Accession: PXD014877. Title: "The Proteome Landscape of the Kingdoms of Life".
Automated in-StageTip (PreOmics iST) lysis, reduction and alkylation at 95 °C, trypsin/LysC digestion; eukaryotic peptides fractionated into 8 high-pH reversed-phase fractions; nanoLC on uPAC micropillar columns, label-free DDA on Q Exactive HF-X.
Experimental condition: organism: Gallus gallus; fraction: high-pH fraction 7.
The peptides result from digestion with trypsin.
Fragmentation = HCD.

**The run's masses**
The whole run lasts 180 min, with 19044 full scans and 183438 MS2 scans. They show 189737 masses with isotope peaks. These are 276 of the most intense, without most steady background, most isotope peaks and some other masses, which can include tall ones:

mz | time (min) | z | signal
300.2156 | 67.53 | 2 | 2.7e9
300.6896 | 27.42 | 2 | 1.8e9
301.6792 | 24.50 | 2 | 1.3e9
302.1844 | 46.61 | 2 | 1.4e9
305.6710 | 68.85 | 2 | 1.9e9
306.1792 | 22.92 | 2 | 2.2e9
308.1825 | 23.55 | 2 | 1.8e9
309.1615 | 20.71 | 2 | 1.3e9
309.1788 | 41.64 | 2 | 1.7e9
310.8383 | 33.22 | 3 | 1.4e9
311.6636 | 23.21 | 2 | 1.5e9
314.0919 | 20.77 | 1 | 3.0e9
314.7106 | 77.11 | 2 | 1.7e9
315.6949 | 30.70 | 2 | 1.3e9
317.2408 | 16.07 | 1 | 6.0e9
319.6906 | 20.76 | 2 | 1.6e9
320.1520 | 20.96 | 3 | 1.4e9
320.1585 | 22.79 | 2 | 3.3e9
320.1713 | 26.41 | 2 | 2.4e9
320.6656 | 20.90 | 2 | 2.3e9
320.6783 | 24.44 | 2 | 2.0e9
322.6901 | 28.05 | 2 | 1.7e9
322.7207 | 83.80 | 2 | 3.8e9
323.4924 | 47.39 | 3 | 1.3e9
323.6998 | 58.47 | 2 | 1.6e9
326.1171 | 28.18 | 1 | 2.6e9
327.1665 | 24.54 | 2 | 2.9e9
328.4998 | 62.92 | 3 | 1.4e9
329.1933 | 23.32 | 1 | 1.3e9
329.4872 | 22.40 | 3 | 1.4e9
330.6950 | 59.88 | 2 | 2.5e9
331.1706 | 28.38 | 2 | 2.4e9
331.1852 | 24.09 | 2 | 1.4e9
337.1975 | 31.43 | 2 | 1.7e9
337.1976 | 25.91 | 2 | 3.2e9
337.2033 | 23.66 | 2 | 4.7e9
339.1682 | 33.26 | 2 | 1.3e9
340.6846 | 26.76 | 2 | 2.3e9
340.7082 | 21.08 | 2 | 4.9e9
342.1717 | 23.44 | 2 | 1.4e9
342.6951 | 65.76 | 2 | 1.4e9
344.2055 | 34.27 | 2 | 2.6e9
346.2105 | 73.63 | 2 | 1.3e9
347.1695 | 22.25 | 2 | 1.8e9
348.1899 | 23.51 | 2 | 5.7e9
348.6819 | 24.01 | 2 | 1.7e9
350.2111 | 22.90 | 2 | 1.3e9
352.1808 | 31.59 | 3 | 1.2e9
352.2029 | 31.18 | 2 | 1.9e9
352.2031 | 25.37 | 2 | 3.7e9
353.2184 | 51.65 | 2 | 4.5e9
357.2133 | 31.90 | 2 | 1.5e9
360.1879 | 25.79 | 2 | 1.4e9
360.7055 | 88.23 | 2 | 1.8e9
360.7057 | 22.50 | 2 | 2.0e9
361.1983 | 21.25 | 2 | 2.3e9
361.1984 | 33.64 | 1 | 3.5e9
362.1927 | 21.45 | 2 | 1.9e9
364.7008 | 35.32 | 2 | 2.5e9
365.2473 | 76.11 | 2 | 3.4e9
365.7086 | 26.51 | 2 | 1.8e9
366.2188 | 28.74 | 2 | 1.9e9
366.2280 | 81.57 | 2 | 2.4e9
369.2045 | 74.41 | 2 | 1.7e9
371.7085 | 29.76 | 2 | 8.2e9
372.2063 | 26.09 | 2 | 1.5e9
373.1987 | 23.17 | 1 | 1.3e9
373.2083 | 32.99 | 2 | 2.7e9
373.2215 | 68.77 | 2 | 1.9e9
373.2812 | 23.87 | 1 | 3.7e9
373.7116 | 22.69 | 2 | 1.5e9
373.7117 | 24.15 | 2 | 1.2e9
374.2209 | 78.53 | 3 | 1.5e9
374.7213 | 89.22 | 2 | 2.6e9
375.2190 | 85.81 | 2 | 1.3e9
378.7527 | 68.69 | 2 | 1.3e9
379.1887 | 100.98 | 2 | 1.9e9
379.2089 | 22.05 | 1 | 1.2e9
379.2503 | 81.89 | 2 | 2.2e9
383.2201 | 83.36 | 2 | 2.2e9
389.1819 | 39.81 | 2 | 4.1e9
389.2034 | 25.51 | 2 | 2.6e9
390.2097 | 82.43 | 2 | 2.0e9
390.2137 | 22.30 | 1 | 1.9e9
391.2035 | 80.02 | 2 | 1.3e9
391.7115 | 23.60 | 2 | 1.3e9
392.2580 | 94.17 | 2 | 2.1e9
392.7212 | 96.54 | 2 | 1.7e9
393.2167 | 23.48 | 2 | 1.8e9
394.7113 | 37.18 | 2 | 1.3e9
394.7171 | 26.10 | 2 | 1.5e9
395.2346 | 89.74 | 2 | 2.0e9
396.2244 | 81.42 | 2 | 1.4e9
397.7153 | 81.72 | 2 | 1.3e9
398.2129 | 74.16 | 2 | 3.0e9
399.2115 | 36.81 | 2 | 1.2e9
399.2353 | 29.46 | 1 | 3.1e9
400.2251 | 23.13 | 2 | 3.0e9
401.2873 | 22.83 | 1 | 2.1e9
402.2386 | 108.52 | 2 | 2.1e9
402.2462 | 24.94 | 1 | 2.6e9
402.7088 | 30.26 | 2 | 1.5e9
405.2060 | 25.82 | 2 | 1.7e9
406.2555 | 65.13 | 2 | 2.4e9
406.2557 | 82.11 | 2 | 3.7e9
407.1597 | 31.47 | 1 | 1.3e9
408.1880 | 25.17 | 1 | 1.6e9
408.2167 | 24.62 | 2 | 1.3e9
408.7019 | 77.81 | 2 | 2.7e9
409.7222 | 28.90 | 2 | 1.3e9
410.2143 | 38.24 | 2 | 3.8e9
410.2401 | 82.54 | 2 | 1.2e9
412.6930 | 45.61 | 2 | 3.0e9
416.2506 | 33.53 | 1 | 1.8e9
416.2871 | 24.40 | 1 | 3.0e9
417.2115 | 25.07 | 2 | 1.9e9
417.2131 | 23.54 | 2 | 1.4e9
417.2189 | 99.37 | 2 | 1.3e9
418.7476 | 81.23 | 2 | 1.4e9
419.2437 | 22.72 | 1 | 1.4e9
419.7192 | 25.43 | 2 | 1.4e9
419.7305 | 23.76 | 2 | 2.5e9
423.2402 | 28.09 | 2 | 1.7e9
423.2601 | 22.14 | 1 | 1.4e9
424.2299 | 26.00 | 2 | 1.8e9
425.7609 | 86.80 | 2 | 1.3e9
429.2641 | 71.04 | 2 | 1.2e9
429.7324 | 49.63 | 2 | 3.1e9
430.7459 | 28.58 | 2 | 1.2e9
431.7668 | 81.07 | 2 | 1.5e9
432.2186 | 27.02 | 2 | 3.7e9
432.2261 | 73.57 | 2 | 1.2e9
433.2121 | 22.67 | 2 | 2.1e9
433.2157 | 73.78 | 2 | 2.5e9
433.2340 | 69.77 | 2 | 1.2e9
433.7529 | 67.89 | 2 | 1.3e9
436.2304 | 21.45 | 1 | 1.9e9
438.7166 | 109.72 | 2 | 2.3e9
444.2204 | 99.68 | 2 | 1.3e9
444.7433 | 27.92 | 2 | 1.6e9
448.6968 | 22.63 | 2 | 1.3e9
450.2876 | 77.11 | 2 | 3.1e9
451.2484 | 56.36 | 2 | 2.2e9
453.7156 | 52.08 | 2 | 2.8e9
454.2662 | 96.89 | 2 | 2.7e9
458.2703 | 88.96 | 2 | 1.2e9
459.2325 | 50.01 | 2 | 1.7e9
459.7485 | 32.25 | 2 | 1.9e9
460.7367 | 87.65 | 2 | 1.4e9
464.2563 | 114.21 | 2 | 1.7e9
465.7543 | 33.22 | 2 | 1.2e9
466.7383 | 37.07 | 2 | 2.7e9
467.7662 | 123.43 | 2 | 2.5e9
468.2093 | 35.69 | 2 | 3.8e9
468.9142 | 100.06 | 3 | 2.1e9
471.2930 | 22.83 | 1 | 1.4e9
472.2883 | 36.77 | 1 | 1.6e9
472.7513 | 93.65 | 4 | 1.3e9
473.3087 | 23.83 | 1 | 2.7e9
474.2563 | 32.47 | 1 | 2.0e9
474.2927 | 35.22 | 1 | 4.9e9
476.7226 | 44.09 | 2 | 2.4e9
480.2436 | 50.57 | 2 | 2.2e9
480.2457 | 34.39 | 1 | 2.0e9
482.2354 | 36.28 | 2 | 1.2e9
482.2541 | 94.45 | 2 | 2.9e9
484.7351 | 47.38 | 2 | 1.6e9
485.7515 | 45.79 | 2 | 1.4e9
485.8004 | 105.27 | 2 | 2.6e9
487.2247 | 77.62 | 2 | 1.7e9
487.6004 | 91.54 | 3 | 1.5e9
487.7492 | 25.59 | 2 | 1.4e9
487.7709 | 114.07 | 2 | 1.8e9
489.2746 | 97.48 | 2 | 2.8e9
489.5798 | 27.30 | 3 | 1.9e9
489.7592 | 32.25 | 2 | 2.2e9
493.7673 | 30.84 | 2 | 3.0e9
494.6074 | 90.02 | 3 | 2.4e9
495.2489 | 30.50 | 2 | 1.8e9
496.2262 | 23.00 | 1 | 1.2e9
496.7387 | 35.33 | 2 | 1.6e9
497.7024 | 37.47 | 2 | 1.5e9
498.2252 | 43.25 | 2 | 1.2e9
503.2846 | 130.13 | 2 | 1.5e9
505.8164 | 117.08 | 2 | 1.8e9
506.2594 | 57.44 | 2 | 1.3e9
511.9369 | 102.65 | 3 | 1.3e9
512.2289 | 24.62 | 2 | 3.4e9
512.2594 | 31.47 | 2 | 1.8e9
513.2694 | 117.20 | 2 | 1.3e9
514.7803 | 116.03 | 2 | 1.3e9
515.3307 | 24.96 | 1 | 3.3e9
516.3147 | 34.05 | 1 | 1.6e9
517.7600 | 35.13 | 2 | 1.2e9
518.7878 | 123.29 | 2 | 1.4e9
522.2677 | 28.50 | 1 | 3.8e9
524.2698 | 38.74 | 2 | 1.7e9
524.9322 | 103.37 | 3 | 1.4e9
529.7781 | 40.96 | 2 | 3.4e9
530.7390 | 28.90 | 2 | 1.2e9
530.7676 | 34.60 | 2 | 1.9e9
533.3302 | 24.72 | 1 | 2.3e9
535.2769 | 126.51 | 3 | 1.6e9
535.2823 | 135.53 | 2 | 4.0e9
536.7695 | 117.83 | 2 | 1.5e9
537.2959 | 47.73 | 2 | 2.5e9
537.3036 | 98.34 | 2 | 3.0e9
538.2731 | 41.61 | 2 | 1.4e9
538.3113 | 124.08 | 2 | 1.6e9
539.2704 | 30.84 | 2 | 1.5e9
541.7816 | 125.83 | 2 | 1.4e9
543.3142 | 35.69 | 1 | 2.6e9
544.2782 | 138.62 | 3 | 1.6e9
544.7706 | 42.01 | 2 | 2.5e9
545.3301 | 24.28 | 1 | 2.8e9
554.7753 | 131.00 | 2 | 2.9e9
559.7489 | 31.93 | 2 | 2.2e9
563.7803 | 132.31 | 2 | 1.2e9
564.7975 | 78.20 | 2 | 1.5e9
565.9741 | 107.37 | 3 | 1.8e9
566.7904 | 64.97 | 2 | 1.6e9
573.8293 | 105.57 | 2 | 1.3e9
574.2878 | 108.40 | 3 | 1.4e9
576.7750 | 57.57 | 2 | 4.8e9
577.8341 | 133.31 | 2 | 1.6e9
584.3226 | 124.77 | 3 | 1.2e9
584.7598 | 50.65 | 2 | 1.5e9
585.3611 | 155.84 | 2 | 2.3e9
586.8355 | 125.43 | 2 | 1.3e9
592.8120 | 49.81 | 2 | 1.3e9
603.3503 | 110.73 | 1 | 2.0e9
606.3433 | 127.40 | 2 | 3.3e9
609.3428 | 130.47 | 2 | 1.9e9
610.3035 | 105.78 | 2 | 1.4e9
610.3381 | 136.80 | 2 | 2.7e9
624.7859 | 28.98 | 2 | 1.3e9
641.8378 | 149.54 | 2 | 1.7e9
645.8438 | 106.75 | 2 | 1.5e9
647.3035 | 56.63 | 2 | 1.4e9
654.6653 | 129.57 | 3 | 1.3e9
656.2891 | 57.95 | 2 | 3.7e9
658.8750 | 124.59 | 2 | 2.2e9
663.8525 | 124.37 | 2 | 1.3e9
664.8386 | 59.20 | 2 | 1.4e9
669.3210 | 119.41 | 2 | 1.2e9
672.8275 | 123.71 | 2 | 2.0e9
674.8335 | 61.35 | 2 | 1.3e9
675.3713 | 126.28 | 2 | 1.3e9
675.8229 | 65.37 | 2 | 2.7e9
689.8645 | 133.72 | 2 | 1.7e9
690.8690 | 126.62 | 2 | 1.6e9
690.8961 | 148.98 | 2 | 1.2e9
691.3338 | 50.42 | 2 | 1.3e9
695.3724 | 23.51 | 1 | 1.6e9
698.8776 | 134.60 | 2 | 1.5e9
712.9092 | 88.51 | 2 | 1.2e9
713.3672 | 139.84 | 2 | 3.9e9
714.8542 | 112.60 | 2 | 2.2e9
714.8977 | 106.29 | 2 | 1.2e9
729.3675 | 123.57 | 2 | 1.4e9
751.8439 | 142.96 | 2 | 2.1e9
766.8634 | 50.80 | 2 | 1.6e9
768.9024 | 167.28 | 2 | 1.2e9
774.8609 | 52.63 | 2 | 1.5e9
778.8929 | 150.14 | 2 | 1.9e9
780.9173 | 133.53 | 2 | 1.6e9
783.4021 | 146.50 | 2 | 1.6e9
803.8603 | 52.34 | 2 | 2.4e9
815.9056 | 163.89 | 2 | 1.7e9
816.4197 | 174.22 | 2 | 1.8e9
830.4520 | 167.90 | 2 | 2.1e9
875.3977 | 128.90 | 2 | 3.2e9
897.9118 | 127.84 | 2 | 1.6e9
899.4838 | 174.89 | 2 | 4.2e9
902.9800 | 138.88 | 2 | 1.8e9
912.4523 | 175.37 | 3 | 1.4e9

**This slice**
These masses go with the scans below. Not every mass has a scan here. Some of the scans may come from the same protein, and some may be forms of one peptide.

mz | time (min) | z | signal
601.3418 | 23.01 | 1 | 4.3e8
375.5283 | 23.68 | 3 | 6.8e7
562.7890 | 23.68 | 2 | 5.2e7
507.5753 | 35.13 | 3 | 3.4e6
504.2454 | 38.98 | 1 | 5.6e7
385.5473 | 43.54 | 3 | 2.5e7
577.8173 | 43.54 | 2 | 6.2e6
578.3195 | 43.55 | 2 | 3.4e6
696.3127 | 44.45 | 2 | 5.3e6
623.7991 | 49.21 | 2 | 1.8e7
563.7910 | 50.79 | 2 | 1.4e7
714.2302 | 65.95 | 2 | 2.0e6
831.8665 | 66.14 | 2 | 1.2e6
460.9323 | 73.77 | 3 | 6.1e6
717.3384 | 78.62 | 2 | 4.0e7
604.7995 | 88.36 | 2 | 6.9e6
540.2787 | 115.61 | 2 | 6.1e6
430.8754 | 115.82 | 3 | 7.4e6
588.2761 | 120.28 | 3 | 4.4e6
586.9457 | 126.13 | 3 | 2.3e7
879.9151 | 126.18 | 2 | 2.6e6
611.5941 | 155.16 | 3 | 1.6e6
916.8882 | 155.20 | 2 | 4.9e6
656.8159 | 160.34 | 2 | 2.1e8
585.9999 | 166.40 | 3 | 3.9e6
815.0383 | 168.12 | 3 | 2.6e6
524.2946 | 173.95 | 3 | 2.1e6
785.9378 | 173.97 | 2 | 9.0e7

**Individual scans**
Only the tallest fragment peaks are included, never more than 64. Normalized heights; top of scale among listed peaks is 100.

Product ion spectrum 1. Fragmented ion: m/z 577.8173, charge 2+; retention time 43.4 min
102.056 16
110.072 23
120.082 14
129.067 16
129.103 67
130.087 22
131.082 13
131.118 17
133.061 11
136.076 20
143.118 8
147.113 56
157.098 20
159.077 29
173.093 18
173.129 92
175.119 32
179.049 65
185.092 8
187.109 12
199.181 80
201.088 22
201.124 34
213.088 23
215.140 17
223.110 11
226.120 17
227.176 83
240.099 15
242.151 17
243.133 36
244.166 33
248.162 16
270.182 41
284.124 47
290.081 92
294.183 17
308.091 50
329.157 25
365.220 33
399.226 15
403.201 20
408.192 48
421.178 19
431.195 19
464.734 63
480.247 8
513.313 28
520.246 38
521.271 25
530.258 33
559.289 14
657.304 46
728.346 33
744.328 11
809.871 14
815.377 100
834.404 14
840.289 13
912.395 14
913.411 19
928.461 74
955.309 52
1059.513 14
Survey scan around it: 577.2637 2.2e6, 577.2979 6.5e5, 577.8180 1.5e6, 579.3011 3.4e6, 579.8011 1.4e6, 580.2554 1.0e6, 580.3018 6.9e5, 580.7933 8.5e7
Best match: ILISAHGNSSR, confident, 98%
What each peak is: 110.072 Imm-H; 175.119 y1; 199.181 a2; 227.176 b2; 329.157 y6^2; 408.192 y8^2; 464.734 y9^2; 520.246 y5; 521.271 y10^2; 657.304 y6; 728.346 y7; 815.377 y8; 928.461 y9

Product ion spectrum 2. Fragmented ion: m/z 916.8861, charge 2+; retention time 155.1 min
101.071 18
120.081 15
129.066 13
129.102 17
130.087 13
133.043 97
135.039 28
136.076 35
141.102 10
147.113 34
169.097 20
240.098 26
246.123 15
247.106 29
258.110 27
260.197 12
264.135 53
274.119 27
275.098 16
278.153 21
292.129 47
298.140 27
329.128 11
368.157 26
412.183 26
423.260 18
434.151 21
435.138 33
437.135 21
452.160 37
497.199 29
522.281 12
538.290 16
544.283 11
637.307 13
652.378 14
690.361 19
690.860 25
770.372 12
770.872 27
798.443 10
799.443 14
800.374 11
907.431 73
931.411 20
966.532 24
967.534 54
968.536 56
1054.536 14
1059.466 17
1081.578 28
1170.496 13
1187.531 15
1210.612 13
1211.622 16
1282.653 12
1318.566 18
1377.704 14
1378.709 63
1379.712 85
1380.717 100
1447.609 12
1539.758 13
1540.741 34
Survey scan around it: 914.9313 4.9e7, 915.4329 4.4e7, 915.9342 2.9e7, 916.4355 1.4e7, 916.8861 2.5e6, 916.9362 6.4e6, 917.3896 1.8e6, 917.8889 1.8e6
Best match: EQQEMQQMYDMIMK, confident, 99%
What each peak is: 101.071 Imm-Q; 129.102 y1-H2O; 130.087 y1-NH3; 136.076 Imm-Y; 147.113 y1; 240.098 b2-H2O; 258.110 b2; 278.153 y2; 368.157 b3-H2O; 497.199 b4-H2O; 522.281 y4; 637.307 y5; 800.374 y6; 931.411 y7; 1059.466 y8; 1170.496 y9-NH3; 1187.531 y9; 1318.566 y10; 1447.609 y11

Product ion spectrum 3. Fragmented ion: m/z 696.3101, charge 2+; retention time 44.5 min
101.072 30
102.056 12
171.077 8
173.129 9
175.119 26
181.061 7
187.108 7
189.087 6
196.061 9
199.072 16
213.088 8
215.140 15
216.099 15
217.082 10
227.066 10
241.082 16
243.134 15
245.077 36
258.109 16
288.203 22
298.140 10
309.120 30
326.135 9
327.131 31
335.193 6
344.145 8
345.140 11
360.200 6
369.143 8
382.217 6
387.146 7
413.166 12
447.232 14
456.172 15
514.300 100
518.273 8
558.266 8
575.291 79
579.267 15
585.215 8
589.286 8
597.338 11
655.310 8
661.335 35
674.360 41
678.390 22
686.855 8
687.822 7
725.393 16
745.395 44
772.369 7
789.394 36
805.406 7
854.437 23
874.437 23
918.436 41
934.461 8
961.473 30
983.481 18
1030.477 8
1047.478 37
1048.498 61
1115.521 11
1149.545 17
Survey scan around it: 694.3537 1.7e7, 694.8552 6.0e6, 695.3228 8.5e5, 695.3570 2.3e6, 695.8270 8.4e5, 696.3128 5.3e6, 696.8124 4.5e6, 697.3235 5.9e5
Best match: ESQEEQM(ox)PELR, confident, 99%
What each peak is: 101.072 Imm-Q; 102.056 a1; 175.119 y1; 189.087 a2; 199.072 b2-H2O; 217.082 b2; 288.203 y2; 327.131 b3-H2O; 345.140 b3; 456.172 b4-H2O; 514.300 y4; 579.267 y9-H2O^2; 585.215 b5-H2O; 597.338 y5-CH4SO; 661.335 y5; 725.393 y6-CH4SO; 772.369 y6-NH3; 789.394 y6; 854.437 y7-CH4SO; 918.436 y7; 983.481 y8-CH4SO; 1047.478 y8

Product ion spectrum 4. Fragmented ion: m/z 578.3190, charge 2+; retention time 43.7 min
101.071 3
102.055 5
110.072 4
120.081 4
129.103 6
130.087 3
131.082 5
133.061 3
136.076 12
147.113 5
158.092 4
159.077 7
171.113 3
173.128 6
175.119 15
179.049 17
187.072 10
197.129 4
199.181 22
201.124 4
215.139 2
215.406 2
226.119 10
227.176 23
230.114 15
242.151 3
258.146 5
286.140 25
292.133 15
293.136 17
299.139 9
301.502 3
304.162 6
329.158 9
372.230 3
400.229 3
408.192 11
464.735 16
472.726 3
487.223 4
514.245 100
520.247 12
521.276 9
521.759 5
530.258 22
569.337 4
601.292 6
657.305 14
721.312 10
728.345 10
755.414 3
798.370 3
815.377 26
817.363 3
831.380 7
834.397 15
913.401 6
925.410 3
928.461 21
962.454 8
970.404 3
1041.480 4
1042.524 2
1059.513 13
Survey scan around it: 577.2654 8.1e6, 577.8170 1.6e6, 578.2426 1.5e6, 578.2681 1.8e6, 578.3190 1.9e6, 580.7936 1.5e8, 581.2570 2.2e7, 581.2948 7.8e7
Best match: ILISAHGNSSR isolated at M+1, confident, 99%
What each peak is: 110.072 Imm-H; 158.092 y1-NH3; 175.119 y1; 199.181 a2; 227.176 b2; 329.158 y6^2; 408.192 y8^2; 464.735 y9^2; 520.247 y5; 521.276 y10^2; 657.305 y6; 728.345 y7; 815.377 y8; 928.461 y9

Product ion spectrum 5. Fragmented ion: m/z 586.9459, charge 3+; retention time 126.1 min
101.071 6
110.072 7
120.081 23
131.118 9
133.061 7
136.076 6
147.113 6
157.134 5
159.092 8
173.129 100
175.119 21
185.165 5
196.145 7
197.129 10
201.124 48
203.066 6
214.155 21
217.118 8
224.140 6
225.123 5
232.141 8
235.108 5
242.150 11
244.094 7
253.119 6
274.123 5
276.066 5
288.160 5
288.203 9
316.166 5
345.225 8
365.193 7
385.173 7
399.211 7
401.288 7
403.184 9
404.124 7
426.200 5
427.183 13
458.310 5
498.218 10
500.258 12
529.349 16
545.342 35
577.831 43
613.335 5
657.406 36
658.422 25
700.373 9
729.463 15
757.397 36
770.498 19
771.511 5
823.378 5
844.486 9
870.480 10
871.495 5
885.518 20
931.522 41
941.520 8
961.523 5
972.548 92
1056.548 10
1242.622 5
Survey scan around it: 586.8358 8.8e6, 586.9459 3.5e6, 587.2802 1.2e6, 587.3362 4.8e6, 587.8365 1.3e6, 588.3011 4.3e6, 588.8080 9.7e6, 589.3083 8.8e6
Best match: IC(cam)DQWDALGSLTHSR, confident, 99%
What each peak is: 101.071 Imm-Q; 110.072 Imm-H; 159.092 Imm-W; 175.119 y1; 274.123 b2; 399.211 y3; 500.258 y4; 700.373 y6; 757.397 y7; 823.378 y14^2; 870.480 y8; 941.520 y9; 1056.548 y10; 1242.622 y11

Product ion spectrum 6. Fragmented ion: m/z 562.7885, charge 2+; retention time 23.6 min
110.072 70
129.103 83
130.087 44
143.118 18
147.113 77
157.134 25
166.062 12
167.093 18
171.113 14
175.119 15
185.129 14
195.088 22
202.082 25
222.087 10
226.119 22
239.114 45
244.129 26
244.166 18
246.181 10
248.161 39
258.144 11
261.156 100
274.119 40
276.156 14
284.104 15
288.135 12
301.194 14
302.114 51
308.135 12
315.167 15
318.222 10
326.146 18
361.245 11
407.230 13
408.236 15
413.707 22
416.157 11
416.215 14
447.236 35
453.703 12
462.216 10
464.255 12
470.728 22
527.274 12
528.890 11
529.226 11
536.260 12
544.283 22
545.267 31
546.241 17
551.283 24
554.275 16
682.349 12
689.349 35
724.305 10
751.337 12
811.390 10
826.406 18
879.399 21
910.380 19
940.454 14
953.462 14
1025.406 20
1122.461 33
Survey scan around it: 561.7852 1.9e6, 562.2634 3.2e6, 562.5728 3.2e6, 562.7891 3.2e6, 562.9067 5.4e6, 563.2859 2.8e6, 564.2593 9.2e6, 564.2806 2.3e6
Best match: ALNHGEEQVK, confident, 99%
What each peak is: 110.072 Imm-H; 129.103 y1-H2O; 130.087 y1-NH3; 147.113 y1; 157.134 a2; 185.129 b2; 246.181 y2; 413.707 y7^2; 462.216 y8-NH3^2; 470.728 y8^2; 527.274 y9^2; 554.275 p-NH3^2; 689.349 y6; 751.337 b7; 826.406 y7; 879.399 b8; 940.454 y8

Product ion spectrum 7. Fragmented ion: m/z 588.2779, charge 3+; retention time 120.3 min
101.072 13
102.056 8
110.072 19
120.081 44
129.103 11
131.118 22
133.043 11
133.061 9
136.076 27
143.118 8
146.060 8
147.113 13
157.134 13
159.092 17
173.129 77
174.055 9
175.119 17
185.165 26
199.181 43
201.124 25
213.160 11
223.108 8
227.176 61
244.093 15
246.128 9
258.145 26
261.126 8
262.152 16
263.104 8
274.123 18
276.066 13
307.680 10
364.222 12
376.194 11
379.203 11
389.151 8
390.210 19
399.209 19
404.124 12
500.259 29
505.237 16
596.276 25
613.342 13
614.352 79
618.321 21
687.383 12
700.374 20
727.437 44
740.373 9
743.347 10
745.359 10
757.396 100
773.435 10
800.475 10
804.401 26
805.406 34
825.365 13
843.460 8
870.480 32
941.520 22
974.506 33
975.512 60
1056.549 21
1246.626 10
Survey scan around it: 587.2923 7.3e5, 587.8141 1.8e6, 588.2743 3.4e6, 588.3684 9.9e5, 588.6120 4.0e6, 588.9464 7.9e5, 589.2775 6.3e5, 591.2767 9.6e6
Compared with scan 5, the neutral mass is about 4.00 Da heavier. Recurring here: that scan's y1, y3, y4, y6, y7, y8, y9 and y10. Shifted by that mass, divided by the ion's charge: scan 5's y11 to 1246.626, y14^2 to 825.365.
Best match: IC(cam)DQW(kyn)DALGSLTHSR, fairly confident, 90%
What each peak is: 101.072 Imm-Q; 110.072 Imm-H; 133.043 Imm-C(cam); 159.092 Imm-W; 175.119 y1; 246.128 a2; 258.145 LGS internal; 262.152 y2; 274.123 b2; 379.203 y7^2; 389.151 b3; 399.209 y3; 404.124 C(cam)DQ internal; 500.259 y4; 613.342 y5; 700.374 y6; 740.373 y7-NH3; 745.359 y13^2; 757.396 y7; 825.365 y14^2; 870.480 y8; 941.520 y9; 1056.549 y10; 1246.626 y11

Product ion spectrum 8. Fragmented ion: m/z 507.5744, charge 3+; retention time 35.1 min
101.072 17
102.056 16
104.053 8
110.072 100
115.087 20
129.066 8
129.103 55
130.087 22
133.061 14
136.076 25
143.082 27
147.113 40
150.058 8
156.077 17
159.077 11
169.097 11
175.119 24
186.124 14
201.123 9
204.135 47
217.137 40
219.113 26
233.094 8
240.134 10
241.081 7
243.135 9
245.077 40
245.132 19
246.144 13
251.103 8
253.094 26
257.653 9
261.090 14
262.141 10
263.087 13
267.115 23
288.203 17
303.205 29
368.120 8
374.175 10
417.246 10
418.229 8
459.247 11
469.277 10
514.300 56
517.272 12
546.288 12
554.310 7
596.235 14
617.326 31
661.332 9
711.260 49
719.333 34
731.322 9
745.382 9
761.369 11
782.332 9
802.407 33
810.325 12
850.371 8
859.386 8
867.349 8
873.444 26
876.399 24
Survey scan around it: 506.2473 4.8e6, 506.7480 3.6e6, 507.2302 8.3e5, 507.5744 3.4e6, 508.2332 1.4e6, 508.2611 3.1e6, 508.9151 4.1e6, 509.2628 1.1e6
Best match: KESQEEQM(ox)PELR isolated at M+1, fairly confident, 90%
What each peak is: 101.072 Imm-Q; 102.056 Imm-E; 104.053 Imm-M; 175.119 y1; 240.134 b2-H2O; 257.653 y4^2; 288.203 y2; 417.246 y3; 514.300 y4; 661.332 y5; 731.322 b6; 859.386 b7

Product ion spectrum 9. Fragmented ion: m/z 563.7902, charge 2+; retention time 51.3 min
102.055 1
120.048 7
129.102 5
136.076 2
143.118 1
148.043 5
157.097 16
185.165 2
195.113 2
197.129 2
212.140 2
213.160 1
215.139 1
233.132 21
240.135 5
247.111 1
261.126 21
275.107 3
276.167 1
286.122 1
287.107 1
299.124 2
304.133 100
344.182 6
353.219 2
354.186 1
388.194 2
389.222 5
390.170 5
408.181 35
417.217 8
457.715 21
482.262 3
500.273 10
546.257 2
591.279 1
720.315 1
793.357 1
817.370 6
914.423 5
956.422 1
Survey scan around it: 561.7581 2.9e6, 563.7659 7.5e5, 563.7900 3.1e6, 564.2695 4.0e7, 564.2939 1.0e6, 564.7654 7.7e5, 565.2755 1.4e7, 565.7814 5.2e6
Best match: VLPPEDAETR, fairly confident, 90%
What each peak is: 102.055 Imm-E; 185.165 a2; 213.160 b2; 276.167 y2; 457.715 y8^2; 591.279 y5; 720.315 y6; 817.370 y7; 914.423 y8

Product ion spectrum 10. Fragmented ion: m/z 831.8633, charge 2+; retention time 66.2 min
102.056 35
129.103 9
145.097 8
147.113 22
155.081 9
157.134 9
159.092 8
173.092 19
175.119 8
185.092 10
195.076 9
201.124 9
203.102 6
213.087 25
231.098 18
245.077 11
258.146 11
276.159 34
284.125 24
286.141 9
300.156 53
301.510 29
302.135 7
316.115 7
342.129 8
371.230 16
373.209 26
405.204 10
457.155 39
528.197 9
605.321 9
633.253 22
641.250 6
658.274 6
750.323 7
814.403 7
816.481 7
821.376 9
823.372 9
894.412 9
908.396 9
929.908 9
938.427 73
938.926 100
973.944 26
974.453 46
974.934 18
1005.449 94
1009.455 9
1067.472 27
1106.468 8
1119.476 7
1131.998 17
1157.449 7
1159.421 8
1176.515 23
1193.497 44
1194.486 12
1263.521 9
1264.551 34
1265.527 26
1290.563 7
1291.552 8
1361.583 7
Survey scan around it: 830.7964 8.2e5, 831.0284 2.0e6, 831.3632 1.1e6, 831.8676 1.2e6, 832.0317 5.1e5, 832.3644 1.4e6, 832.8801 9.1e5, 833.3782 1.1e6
Best match: ATEANGNPSADFDPEK, confident, 99%
What each peak is: 102.056 Imm-E; 129.103 y1-H2O; 145.097 a2; 147.113 y1; 155.081 b2-H2O; 173.092 b2; 258.146 y2-H2O; 276.159 y2; 284.125 b3-H2O; 302.135 b3; 342.129 DPE internal; 373.209 y3; 633.253 PSADFD internal; 641.250 b7-NH3; 658.274 b7; 750.323 y6; 821.376 y7; 908.396 y8; 1005.449 y9; 1119.476 y10; 1176.515 y11; 1290.563 y12; 1361.583 y13

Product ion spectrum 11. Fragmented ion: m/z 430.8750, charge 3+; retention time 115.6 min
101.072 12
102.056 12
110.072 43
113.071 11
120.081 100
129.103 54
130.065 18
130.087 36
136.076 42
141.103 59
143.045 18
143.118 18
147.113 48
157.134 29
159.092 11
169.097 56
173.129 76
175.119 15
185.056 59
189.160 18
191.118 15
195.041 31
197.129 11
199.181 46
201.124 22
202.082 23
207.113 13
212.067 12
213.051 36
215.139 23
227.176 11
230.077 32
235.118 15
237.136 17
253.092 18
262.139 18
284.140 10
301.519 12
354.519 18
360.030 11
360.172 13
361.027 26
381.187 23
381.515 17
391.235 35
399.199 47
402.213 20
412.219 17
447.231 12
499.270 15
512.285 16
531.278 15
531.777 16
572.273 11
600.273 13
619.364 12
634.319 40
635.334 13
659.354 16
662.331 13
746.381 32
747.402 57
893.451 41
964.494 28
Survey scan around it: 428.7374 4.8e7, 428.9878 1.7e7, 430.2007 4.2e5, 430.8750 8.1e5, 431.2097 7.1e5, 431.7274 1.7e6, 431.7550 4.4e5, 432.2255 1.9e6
Best match: DNPAFSFLHDK, confident, 99%
What each peak is: 110.072 Imm-H; 120.081 Imm-F; 129.103 y1-H2O; 130.087 y1-NH3; 147.113 y1; 202.082 a2; 212.067 b2-H2O; 213.051 b2-NH3; 230.077 b2; 262.139 y2; 354.519 y9^3; 381.187 y3-H2O; 399.199 y3; 447.231 y7^2; 512.285 y4; 531.278 y9^2; 531.777 y9^2 M+1; 659.354 y5; 746.381 y6; 893.451 y7; 964.494 y8

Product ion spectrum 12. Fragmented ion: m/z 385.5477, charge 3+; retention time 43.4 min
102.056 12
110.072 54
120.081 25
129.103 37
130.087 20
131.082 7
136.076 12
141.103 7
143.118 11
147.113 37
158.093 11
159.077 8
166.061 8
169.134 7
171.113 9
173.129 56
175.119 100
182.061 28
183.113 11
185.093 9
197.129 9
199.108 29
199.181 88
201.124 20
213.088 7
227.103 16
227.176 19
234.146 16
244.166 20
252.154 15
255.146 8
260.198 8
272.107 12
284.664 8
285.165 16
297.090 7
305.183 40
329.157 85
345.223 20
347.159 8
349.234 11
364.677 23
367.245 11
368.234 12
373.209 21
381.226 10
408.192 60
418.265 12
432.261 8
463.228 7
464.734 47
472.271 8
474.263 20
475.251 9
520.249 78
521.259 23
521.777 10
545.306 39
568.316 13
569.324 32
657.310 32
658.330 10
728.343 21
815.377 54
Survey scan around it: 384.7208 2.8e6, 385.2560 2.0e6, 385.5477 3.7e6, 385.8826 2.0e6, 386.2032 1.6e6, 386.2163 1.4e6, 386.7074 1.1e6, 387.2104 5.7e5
Same neutral mass as scan 1, in a different charge state and at about the same time. Recurring here: that scan's y1, y5, y6, y6^2, y7, y8, y8^2 and y9^2.
Best match: ILISAHGNSSR, confident, 99%
What each peak is: 110.072 Imm-H; 131.082 SA-CO internal; 158.093 y1-NH3; 159.077 SA internal; 173.129 IS-CO internal; 175.119 y1; 183.113 IS-H2O internal; 199.181 a2; 201.124 IS internal; 227.176 b2; 329.157 y6^2; 364.677 y7^2; 408.192 y8^2; 463.228 y4; 464.734 y9^2; 520.249 y5; 657.310 y6; 728.343 y7; 815.377 y8

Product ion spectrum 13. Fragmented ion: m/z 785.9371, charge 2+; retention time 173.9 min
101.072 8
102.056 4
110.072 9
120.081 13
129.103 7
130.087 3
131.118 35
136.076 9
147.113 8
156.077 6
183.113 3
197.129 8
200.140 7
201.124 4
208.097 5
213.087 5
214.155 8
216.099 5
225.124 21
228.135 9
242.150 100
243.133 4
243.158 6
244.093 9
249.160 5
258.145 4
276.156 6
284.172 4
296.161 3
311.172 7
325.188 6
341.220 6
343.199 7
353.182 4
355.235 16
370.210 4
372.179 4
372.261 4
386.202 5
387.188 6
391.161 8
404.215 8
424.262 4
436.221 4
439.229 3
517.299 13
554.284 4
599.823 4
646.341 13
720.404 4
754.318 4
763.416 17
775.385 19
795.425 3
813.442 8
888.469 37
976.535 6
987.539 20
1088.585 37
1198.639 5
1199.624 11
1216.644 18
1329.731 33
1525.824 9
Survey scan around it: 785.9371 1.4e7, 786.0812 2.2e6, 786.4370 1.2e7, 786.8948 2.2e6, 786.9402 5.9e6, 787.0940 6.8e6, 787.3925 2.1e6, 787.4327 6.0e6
Best match: LQLQTVLEELQEK, confident, 99%
What each peak is: 101.072 Imm-Q; 102.056 Imm-E; 129.103 y1-H2O; 130.087 y1-NH3; 147.113 y1; 183.113 TV-H2O internal; 201.124 TV internal; 214.155 a2; 225.124 b2-NH3; 242.150 b2; 243.133 LE internal; 258.145 y2-H2O; 276.156 y2; 325.188 LQT-H2O internal; 343.199 LQT internal; 355.235 b3; 370.210 QLQ internal; 372.179 LEE internal; 386.202 y3-H2O; 387.188 y3-NH3; 404.215 y3; 436.221 y7-NH3^2; 517.299 y4; 599.823 y10-H2O^2; 646.341 y5; 775.385 y6; 888.469 y7; 987.539 y8; 1088.585 y9; 1198.639 y10-H2O; 1199.624 y10-NH3; 1216.644 y10; 1329.731 y11

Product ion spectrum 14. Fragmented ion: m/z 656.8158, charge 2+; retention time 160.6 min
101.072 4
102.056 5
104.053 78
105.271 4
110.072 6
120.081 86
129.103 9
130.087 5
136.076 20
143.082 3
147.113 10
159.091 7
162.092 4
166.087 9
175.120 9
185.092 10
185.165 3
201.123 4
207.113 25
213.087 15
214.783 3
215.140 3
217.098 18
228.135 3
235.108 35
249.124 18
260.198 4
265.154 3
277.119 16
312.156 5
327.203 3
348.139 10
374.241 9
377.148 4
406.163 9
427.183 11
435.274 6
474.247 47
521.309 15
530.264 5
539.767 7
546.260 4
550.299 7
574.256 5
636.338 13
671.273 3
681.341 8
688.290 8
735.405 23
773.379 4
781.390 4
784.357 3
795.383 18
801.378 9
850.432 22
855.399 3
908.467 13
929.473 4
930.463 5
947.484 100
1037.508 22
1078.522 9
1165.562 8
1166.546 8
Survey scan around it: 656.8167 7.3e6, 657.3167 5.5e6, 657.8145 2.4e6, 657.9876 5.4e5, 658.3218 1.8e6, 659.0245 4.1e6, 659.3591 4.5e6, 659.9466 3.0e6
Best match: FEQLNMDLFR, fairly confident, 90%
What each peak is: 101.072 Imm-Q; 102.056 Imm-E; 104.053 Imm-M; 120.081 Imm-F; 175.120 y1; 249.124 a2; 277.119 b2; 435.274 y3; 550.299 y4; 681.341 y5; 795.383 y6; 908.467 y7; 1165.562 y9

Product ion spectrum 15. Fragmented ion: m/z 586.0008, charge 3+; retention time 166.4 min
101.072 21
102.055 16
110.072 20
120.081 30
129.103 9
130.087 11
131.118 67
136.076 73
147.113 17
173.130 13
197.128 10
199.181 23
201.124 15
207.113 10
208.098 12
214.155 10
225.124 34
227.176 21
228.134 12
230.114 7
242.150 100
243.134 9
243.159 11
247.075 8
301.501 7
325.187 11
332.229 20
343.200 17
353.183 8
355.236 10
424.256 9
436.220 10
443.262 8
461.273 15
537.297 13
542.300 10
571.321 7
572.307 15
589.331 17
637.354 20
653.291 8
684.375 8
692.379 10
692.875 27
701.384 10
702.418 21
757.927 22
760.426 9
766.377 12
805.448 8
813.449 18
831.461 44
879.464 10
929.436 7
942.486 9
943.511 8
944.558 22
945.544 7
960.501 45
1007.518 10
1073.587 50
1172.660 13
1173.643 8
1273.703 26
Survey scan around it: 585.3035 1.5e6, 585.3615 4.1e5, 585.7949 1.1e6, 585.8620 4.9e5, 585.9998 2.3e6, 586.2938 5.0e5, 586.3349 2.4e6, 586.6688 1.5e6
Against scan 13, this peptide measures about 185.12 Da heavier. The peaks in common include that scan's b2, b3 and y1. Moved by the same mass: that scan's y2 to 461.273 (y3 here), y3 to 589.331 (y4 here), y4 to 702.418 (y5 here), y5 to 831.461 (y6 here), y6 to 960.501 (y7 here).
Best match: LQLQTVLEELQEK(cam)K, fairly confident, 90%
What each peak is: 101.072 Imm-Q; 102.055 Imm-E; 129.103 y1-H2O; 130.087 y1-NH3; 147.113 y1; 173.130 TV-CO internal; 201.124 TV internal; 214.155 a2; 225.124 b2-NH3; 230.114 QT internal; 242.150 b2; 243.134 LE internal; 332.229 y2; 343.200 y5-NH3^2; 355.236 b3; 443.262 y3-H2O; 461.273 y3; 537.297 y8^2; 571.321 y4-H2O; 572.307 y4-NH3; 589.331 y4; 637.354 y10^2; 692.379 y11-H2O^2; 692.875 y11-NH3^2; 701.384 y11^2; 702.418 y5; 757.927 y12^2; 805.448 b13^2; 813.449 y6-H2O; 831.461 y6; 942.486 y7-H2O; 960.501 y7; 1073.587 y8; 1172.660 y9; 1273.703 y10

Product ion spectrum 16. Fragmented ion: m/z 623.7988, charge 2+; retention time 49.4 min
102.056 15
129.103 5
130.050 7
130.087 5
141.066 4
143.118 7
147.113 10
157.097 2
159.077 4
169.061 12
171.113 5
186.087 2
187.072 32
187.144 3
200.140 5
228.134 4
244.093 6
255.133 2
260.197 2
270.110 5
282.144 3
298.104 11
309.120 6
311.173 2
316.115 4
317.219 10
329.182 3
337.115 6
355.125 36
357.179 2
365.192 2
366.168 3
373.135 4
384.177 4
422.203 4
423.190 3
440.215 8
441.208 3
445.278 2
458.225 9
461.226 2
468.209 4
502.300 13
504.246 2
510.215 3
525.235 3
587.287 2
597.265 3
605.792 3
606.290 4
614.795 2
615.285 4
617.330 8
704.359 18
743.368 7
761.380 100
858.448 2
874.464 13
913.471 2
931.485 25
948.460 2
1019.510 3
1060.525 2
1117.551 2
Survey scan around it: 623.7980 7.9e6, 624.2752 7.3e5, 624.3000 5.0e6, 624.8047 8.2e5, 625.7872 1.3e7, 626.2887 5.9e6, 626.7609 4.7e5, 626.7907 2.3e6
Best match: EGEGLGSDGQGIK, confident, 99%
What each peak is: 102.056 a1; 129.103 y1-H2O; 130.087 y1-NH3; 143.118 GL-CO internal; 147.113 y1; 159.077 a2; 169.061 b2-H2O; 171.113 GL internal; 186.087 GQ internal; 187.072 b2; 228.134 GLG internal; 244.093 GEG internal; 260.197 y2; 298.104 b3-H2O; 316.115 b3; 317.219 y3; 355.125 b4-H2O; 357.179 GEGL internal; 373.135 b4; 445.278 y4; 468.209 b5-H2O; 502.300 y5; 525.235 b6-H2O; 614.795 p-H2O^2; 615.285 p-NH3^2; 617.330 y6; 704.359 y7; 743.368 y8-H2O; 761.380 y8; 874.464 y9; 913.471 y10-H2O; 931.485 y10; 1060.525 y11; 1117.551 y12

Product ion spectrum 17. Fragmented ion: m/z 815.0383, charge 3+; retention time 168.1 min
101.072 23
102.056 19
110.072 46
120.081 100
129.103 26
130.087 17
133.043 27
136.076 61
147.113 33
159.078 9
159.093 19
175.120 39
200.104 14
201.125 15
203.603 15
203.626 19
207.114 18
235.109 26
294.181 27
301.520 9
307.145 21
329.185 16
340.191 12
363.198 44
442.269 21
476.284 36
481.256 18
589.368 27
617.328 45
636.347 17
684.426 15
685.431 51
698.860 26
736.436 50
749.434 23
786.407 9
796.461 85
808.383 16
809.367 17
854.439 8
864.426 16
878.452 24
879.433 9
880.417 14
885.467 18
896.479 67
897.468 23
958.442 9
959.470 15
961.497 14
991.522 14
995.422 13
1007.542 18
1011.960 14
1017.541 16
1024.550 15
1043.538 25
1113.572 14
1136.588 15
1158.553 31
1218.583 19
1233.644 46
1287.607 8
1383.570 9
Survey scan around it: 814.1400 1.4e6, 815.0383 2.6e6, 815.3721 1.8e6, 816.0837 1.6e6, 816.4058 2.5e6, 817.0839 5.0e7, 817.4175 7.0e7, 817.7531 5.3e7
Best match: QALDHFNADGSEDFC(cam)FLLSTR, confident, 99%
What each peak is: 101.072 a1; 102.056 Imm-E; 110.072 Imm-H; 120.081 Imm-F; 133.043 Imm-C(cam); 175.120 y1; 200.104 b2; 363.198 y3; 476.284 y4; 589.368 y5; 736.436 y6; 808.383 b7-H2O; 809.367 y14^2; 878.452 y7-H2O; 995.422 b9-NH3; 1043.538 y8; 1287.607 y10

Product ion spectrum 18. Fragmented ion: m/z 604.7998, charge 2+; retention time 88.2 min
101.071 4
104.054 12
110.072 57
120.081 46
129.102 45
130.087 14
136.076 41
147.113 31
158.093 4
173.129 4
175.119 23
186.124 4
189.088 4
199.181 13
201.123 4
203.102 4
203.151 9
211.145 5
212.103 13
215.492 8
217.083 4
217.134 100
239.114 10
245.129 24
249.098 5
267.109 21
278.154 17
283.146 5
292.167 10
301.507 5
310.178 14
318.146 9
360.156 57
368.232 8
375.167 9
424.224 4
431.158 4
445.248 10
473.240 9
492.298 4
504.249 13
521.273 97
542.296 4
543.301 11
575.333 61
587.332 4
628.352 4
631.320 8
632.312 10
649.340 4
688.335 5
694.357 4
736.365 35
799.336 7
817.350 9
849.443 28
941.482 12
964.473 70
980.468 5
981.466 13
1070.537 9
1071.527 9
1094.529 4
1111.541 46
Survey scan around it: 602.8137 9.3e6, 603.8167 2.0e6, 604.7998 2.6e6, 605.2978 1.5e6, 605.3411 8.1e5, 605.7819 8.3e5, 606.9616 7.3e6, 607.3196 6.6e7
Best match: PFDLSQPNYK, confident, 99%
What each peak is: 101.071 Imm-Q; 120.081 Imm-F; 129.102 y1-H2O; 130.087 y1-NH3; 136.076 Imm-Y; 147.113 y1; 173.129 LS-CO internal; 201.123 LS internal; 212.103 PN internal; 217.134 a2; 245.129 b2; 292.167 y2-H2O; 310.178 y2; 360.156 b3; 375.167 PNY internal; 424.224 y3; 445.248 a4; 473.240 b4; 504.249 y4-NH3; 521.273 y4; 632.312 y5-NH3; 649.340 y5; 688.335 b6; 736.365 y6; 849.443 y7; 964.473 y8; 1094.529 y9-NH3; 1111.541 y9

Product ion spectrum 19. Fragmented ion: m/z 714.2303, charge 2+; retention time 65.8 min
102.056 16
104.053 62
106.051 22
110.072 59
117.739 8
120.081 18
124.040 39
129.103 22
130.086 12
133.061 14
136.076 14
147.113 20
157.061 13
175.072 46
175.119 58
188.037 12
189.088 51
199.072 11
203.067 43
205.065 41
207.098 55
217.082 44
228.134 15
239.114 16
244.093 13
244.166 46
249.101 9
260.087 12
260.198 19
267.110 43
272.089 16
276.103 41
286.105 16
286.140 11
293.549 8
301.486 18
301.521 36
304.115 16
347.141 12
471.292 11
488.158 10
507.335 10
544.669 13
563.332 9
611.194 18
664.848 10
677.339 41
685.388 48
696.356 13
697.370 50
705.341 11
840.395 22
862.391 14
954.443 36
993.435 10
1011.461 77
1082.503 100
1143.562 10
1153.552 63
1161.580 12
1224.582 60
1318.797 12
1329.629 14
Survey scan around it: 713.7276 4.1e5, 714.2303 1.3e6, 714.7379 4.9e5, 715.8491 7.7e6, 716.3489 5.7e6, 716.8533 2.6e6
Best match: none found

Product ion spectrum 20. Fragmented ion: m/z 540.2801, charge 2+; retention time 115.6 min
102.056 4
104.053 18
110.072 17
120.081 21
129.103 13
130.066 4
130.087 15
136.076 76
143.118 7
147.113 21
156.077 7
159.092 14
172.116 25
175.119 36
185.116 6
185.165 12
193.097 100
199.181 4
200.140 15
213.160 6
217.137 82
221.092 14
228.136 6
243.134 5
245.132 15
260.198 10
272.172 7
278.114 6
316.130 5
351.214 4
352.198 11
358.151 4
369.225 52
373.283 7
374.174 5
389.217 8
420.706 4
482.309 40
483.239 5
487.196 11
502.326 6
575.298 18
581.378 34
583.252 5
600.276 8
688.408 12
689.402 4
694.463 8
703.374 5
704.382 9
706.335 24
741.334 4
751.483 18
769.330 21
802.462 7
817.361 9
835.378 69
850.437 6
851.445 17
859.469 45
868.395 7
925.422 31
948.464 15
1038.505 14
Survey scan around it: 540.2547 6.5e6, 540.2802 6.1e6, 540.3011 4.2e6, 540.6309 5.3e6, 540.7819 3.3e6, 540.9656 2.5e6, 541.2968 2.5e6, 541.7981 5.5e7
Best match: GYGNWELIK, confident, 99%
What each peak is: 102.056 Imm-E; 129.103 y1-H2O; 130.087 y1-NH3; 136.076 Imm-Y; 147.113 y1; 159.092 Imm-W; 193.097 a2; 221.092 b2; 260.198 y2; 278.114 b3; 358.151 GNW internal; 373.283 y3; 487.196 GNWE internal; 502.326 y4; 688.408 y5; 859.469 y7

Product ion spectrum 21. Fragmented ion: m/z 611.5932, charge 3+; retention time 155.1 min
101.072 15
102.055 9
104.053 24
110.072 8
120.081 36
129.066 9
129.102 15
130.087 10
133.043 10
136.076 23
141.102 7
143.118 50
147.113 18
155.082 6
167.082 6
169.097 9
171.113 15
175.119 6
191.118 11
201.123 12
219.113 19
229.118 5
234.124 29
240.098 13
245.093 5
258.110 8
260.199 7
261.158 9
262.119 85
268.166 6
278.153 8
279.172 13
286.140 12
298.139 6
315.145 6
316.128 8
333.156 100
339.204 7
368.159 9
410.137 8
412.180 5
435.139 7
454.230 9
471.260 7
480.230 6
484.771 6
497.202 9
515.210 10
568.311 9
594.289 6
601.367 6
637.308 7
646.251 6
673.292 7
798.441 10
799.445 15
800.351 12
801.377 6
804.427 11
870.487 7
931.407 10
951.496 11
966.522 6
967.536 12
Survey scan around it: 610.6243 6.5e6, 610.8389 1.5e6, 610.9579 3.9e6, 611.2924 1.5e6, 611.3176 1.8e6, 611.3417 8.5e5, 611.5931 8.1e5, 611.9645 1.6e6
The same neutral mass as scan 2, in a different charge state and at about the same time. Recurring here: that scan's b2, y1, y2, y5 and y7.
Best match: EQQEMQQMYDMIMK, confident, 99%
What each peak is: 101.072 Imm-Q; 102.055 a1; 104.053 Imm-M; 129.102 y1-H2O; 130.087 y1-NH3; 136.076 Imm-Y; 147.113 y1; 240.098 b2-H2O; 258.110 b2; 278.153 y2; 368.159 b3-H2O; 497.202 b4-H2O; 515.210 b4; 637.308 y5; 646.251 b5; 931.407 y7

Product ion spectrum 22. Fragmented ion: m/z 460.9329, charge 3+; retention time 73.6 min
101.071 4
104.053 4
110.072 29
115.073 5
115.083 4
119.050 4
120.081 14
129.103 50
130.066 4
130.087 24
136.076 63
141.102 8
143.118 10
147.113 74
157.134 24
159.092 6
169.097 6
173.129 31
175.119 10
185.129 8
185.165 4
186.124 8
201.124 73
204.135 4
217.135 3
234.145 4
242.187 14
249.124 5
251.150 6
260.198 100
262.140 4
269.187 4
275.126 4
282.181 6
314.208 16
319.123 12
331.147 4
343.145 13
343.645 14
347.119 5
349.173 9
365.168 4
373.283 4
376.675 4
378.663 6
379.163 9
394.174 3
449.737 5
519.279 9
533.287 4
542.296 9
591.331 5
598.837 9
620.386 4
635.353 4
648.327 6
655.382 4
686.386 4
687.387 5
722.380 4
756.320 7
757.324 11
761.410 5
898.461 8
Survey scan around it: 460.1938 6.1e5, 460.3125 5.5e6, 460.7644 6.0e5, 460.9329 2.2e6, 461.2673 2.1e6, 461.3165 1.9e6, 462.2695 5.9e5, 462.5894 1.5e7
Best match: ALLK(cam)HLEGISDK, fairly confident, 90%
What each peak is: 110.072 Imm-H; 129.103 y1-H2O; 130.087 y1-NH3; 147.113 y1; 157.134 a2; 185.129 b2; 262.140 y2; 349.173 y3; 449.737 y8^2; 519.279 y5; 533.287 y9-H2O^2; 542.296 y9^2; 598.837 y10^2; 620.386 b5; 648.327 y6; 655.382 y11^2; 761.410 y7; 898.461 y8

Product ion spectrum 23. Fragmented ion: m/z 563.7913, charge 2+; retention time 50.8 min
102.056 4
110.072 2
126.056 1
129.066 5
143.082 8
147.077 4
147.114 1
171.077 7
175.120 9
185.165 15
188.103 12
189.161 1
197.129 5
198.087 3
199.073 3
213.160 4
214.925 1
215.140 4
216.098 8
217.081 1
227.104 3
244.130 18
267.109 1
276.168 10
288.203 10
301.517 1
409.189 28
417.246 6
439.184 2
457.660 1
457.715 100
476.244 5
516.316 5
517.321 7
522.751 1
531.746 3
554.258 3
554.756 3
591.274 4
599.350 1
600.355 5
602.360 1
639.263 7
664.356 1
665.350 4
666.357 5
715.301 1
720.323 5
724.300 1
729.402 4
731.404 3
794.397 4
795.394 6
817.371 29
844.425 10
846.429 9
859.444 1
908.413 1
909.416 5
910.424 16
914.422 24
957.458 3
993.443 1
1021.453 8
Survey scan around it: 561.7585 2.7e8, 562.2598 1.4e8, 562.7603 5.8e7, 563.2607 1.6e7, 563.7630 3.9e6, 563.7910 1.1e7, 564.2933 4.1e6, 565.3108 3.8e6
Same precursor as scan 9. The peaks in common include that scan's b2, y2, y5, y6, y7, y8 and y8^2.
Best match: VLPPEDAETR, confident, 99%
What each peak is: 102.056 Imm-E; 175.120 y1; 185.165 a2; 213.160 b2; 227.104 PE internal; 276.168 y2; 409.189 y7^2; 439.184 PPED internal; 457.715 y8^2; 476.244 y4; 591.274 y5; 639.263 PPEDAE internal; 720.323 y6; 817.371 y7; 914.422 y8

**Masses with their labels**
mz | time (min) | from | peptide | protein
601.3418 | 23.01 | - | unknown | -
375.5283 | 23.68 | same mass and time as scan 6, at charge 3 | ALNHGEEQVK | BPGM
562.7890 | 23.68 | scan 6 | ALNHGEEQVK | BPGM
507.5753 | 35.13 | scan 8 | KESQEEQM(ox)PELR isolated at M+1 | MRPS23
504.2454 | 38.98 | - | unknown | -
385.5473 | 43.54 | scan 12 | ILISAHGNSSR | BPGM
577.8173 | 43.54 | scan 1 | ILISAHGNSSR | BPGM
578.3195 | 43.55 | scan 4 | ILISAHGNSSR isolated at M+1 | BPGM
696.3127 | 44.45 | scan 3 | ESQEEQM(ox)PELR | MRPS23
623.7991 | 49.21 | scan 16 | EGEGLGSDGQGIK | SUGP1
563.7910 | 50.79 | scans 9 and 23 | VLPPEDAETR | SUGP1
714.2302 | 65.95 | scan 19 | unknown | -
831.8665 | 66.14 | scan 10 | ATEANGNPSADFDPEK | CHD2
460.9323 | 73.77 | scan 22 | ALLK(cam)HLEGISDK | BPGM
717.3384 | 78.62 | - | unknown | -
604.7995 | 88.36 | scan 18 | PFDLSQPNYK | MRPS23
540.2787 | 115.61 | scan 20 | GYGNWELIK | CHD2
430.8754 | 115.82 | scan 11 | DNPAFSFLHDK | SUGP1
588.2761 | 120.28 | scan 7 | IC(cam)DQW(kyn)DALGSLTHSR | ACTN4
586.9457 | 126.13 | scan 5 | IC(cam)DQWDALGSLTHSR | ACTN4
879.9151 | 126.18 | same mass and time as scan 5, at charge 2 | IC(cam)DQWDALGSLTHSR | ACTN4
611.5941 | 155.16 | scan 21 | EQQEMQQMYDMIMK | SUGP1
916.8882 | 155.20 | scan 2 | EQQEMQQMYDMIMK | SUGP1
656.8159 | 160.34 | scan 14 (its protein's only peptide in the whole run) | FEQLNMDLFR | Heat shock cognate 70 kDa protein (A0A9R1L7T7) (rests on one peptide)
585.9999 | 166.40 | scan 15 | LQLQTVLEELQEK(cam)K | MRPS23
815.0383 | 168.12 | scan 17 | QALDHFNADGSEDFC(cam)FLLSTR | CHD2
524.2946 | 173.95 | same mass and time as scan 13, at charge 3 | LQLQTVLEELQEK | MRPS23
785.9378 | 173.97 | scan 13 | LQLQTVLEELQEK | MRPS23

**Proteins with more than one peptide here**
- Scans 1, 4, 6, 12 and 22: 3 peptides of Phosphoglycerate mutase (BPGM, A0A8V0YSE8). These scans cover residues 180-189 and 259-281 of its 335 residues.
- Scans 2, 9, 11, 16, 21 and 23: 4 peptides of SURP and G-patch domain-containing protein 1 (SUGP1, A0A8V1AGU6). These scans cover residues 219-228, 255-265, 537-550 and 667-679 of its 735 residues.
- Scans 3, 8, 13, 15 and 18: 5 peptides of Small ribosomal subunit protein mS23 (MRPS23, E1C2E9). These scans cover residues 83-92 and 156-180 of its 189 residues.
- Scans 10, 17 and 20: 3 peptides of Chromodomain helicase DNA binding protein 2 (CHD2, A0A8V0Z847). These scans cover residues 289-304, 851-871 and 1282-1290 of its 1838 residues.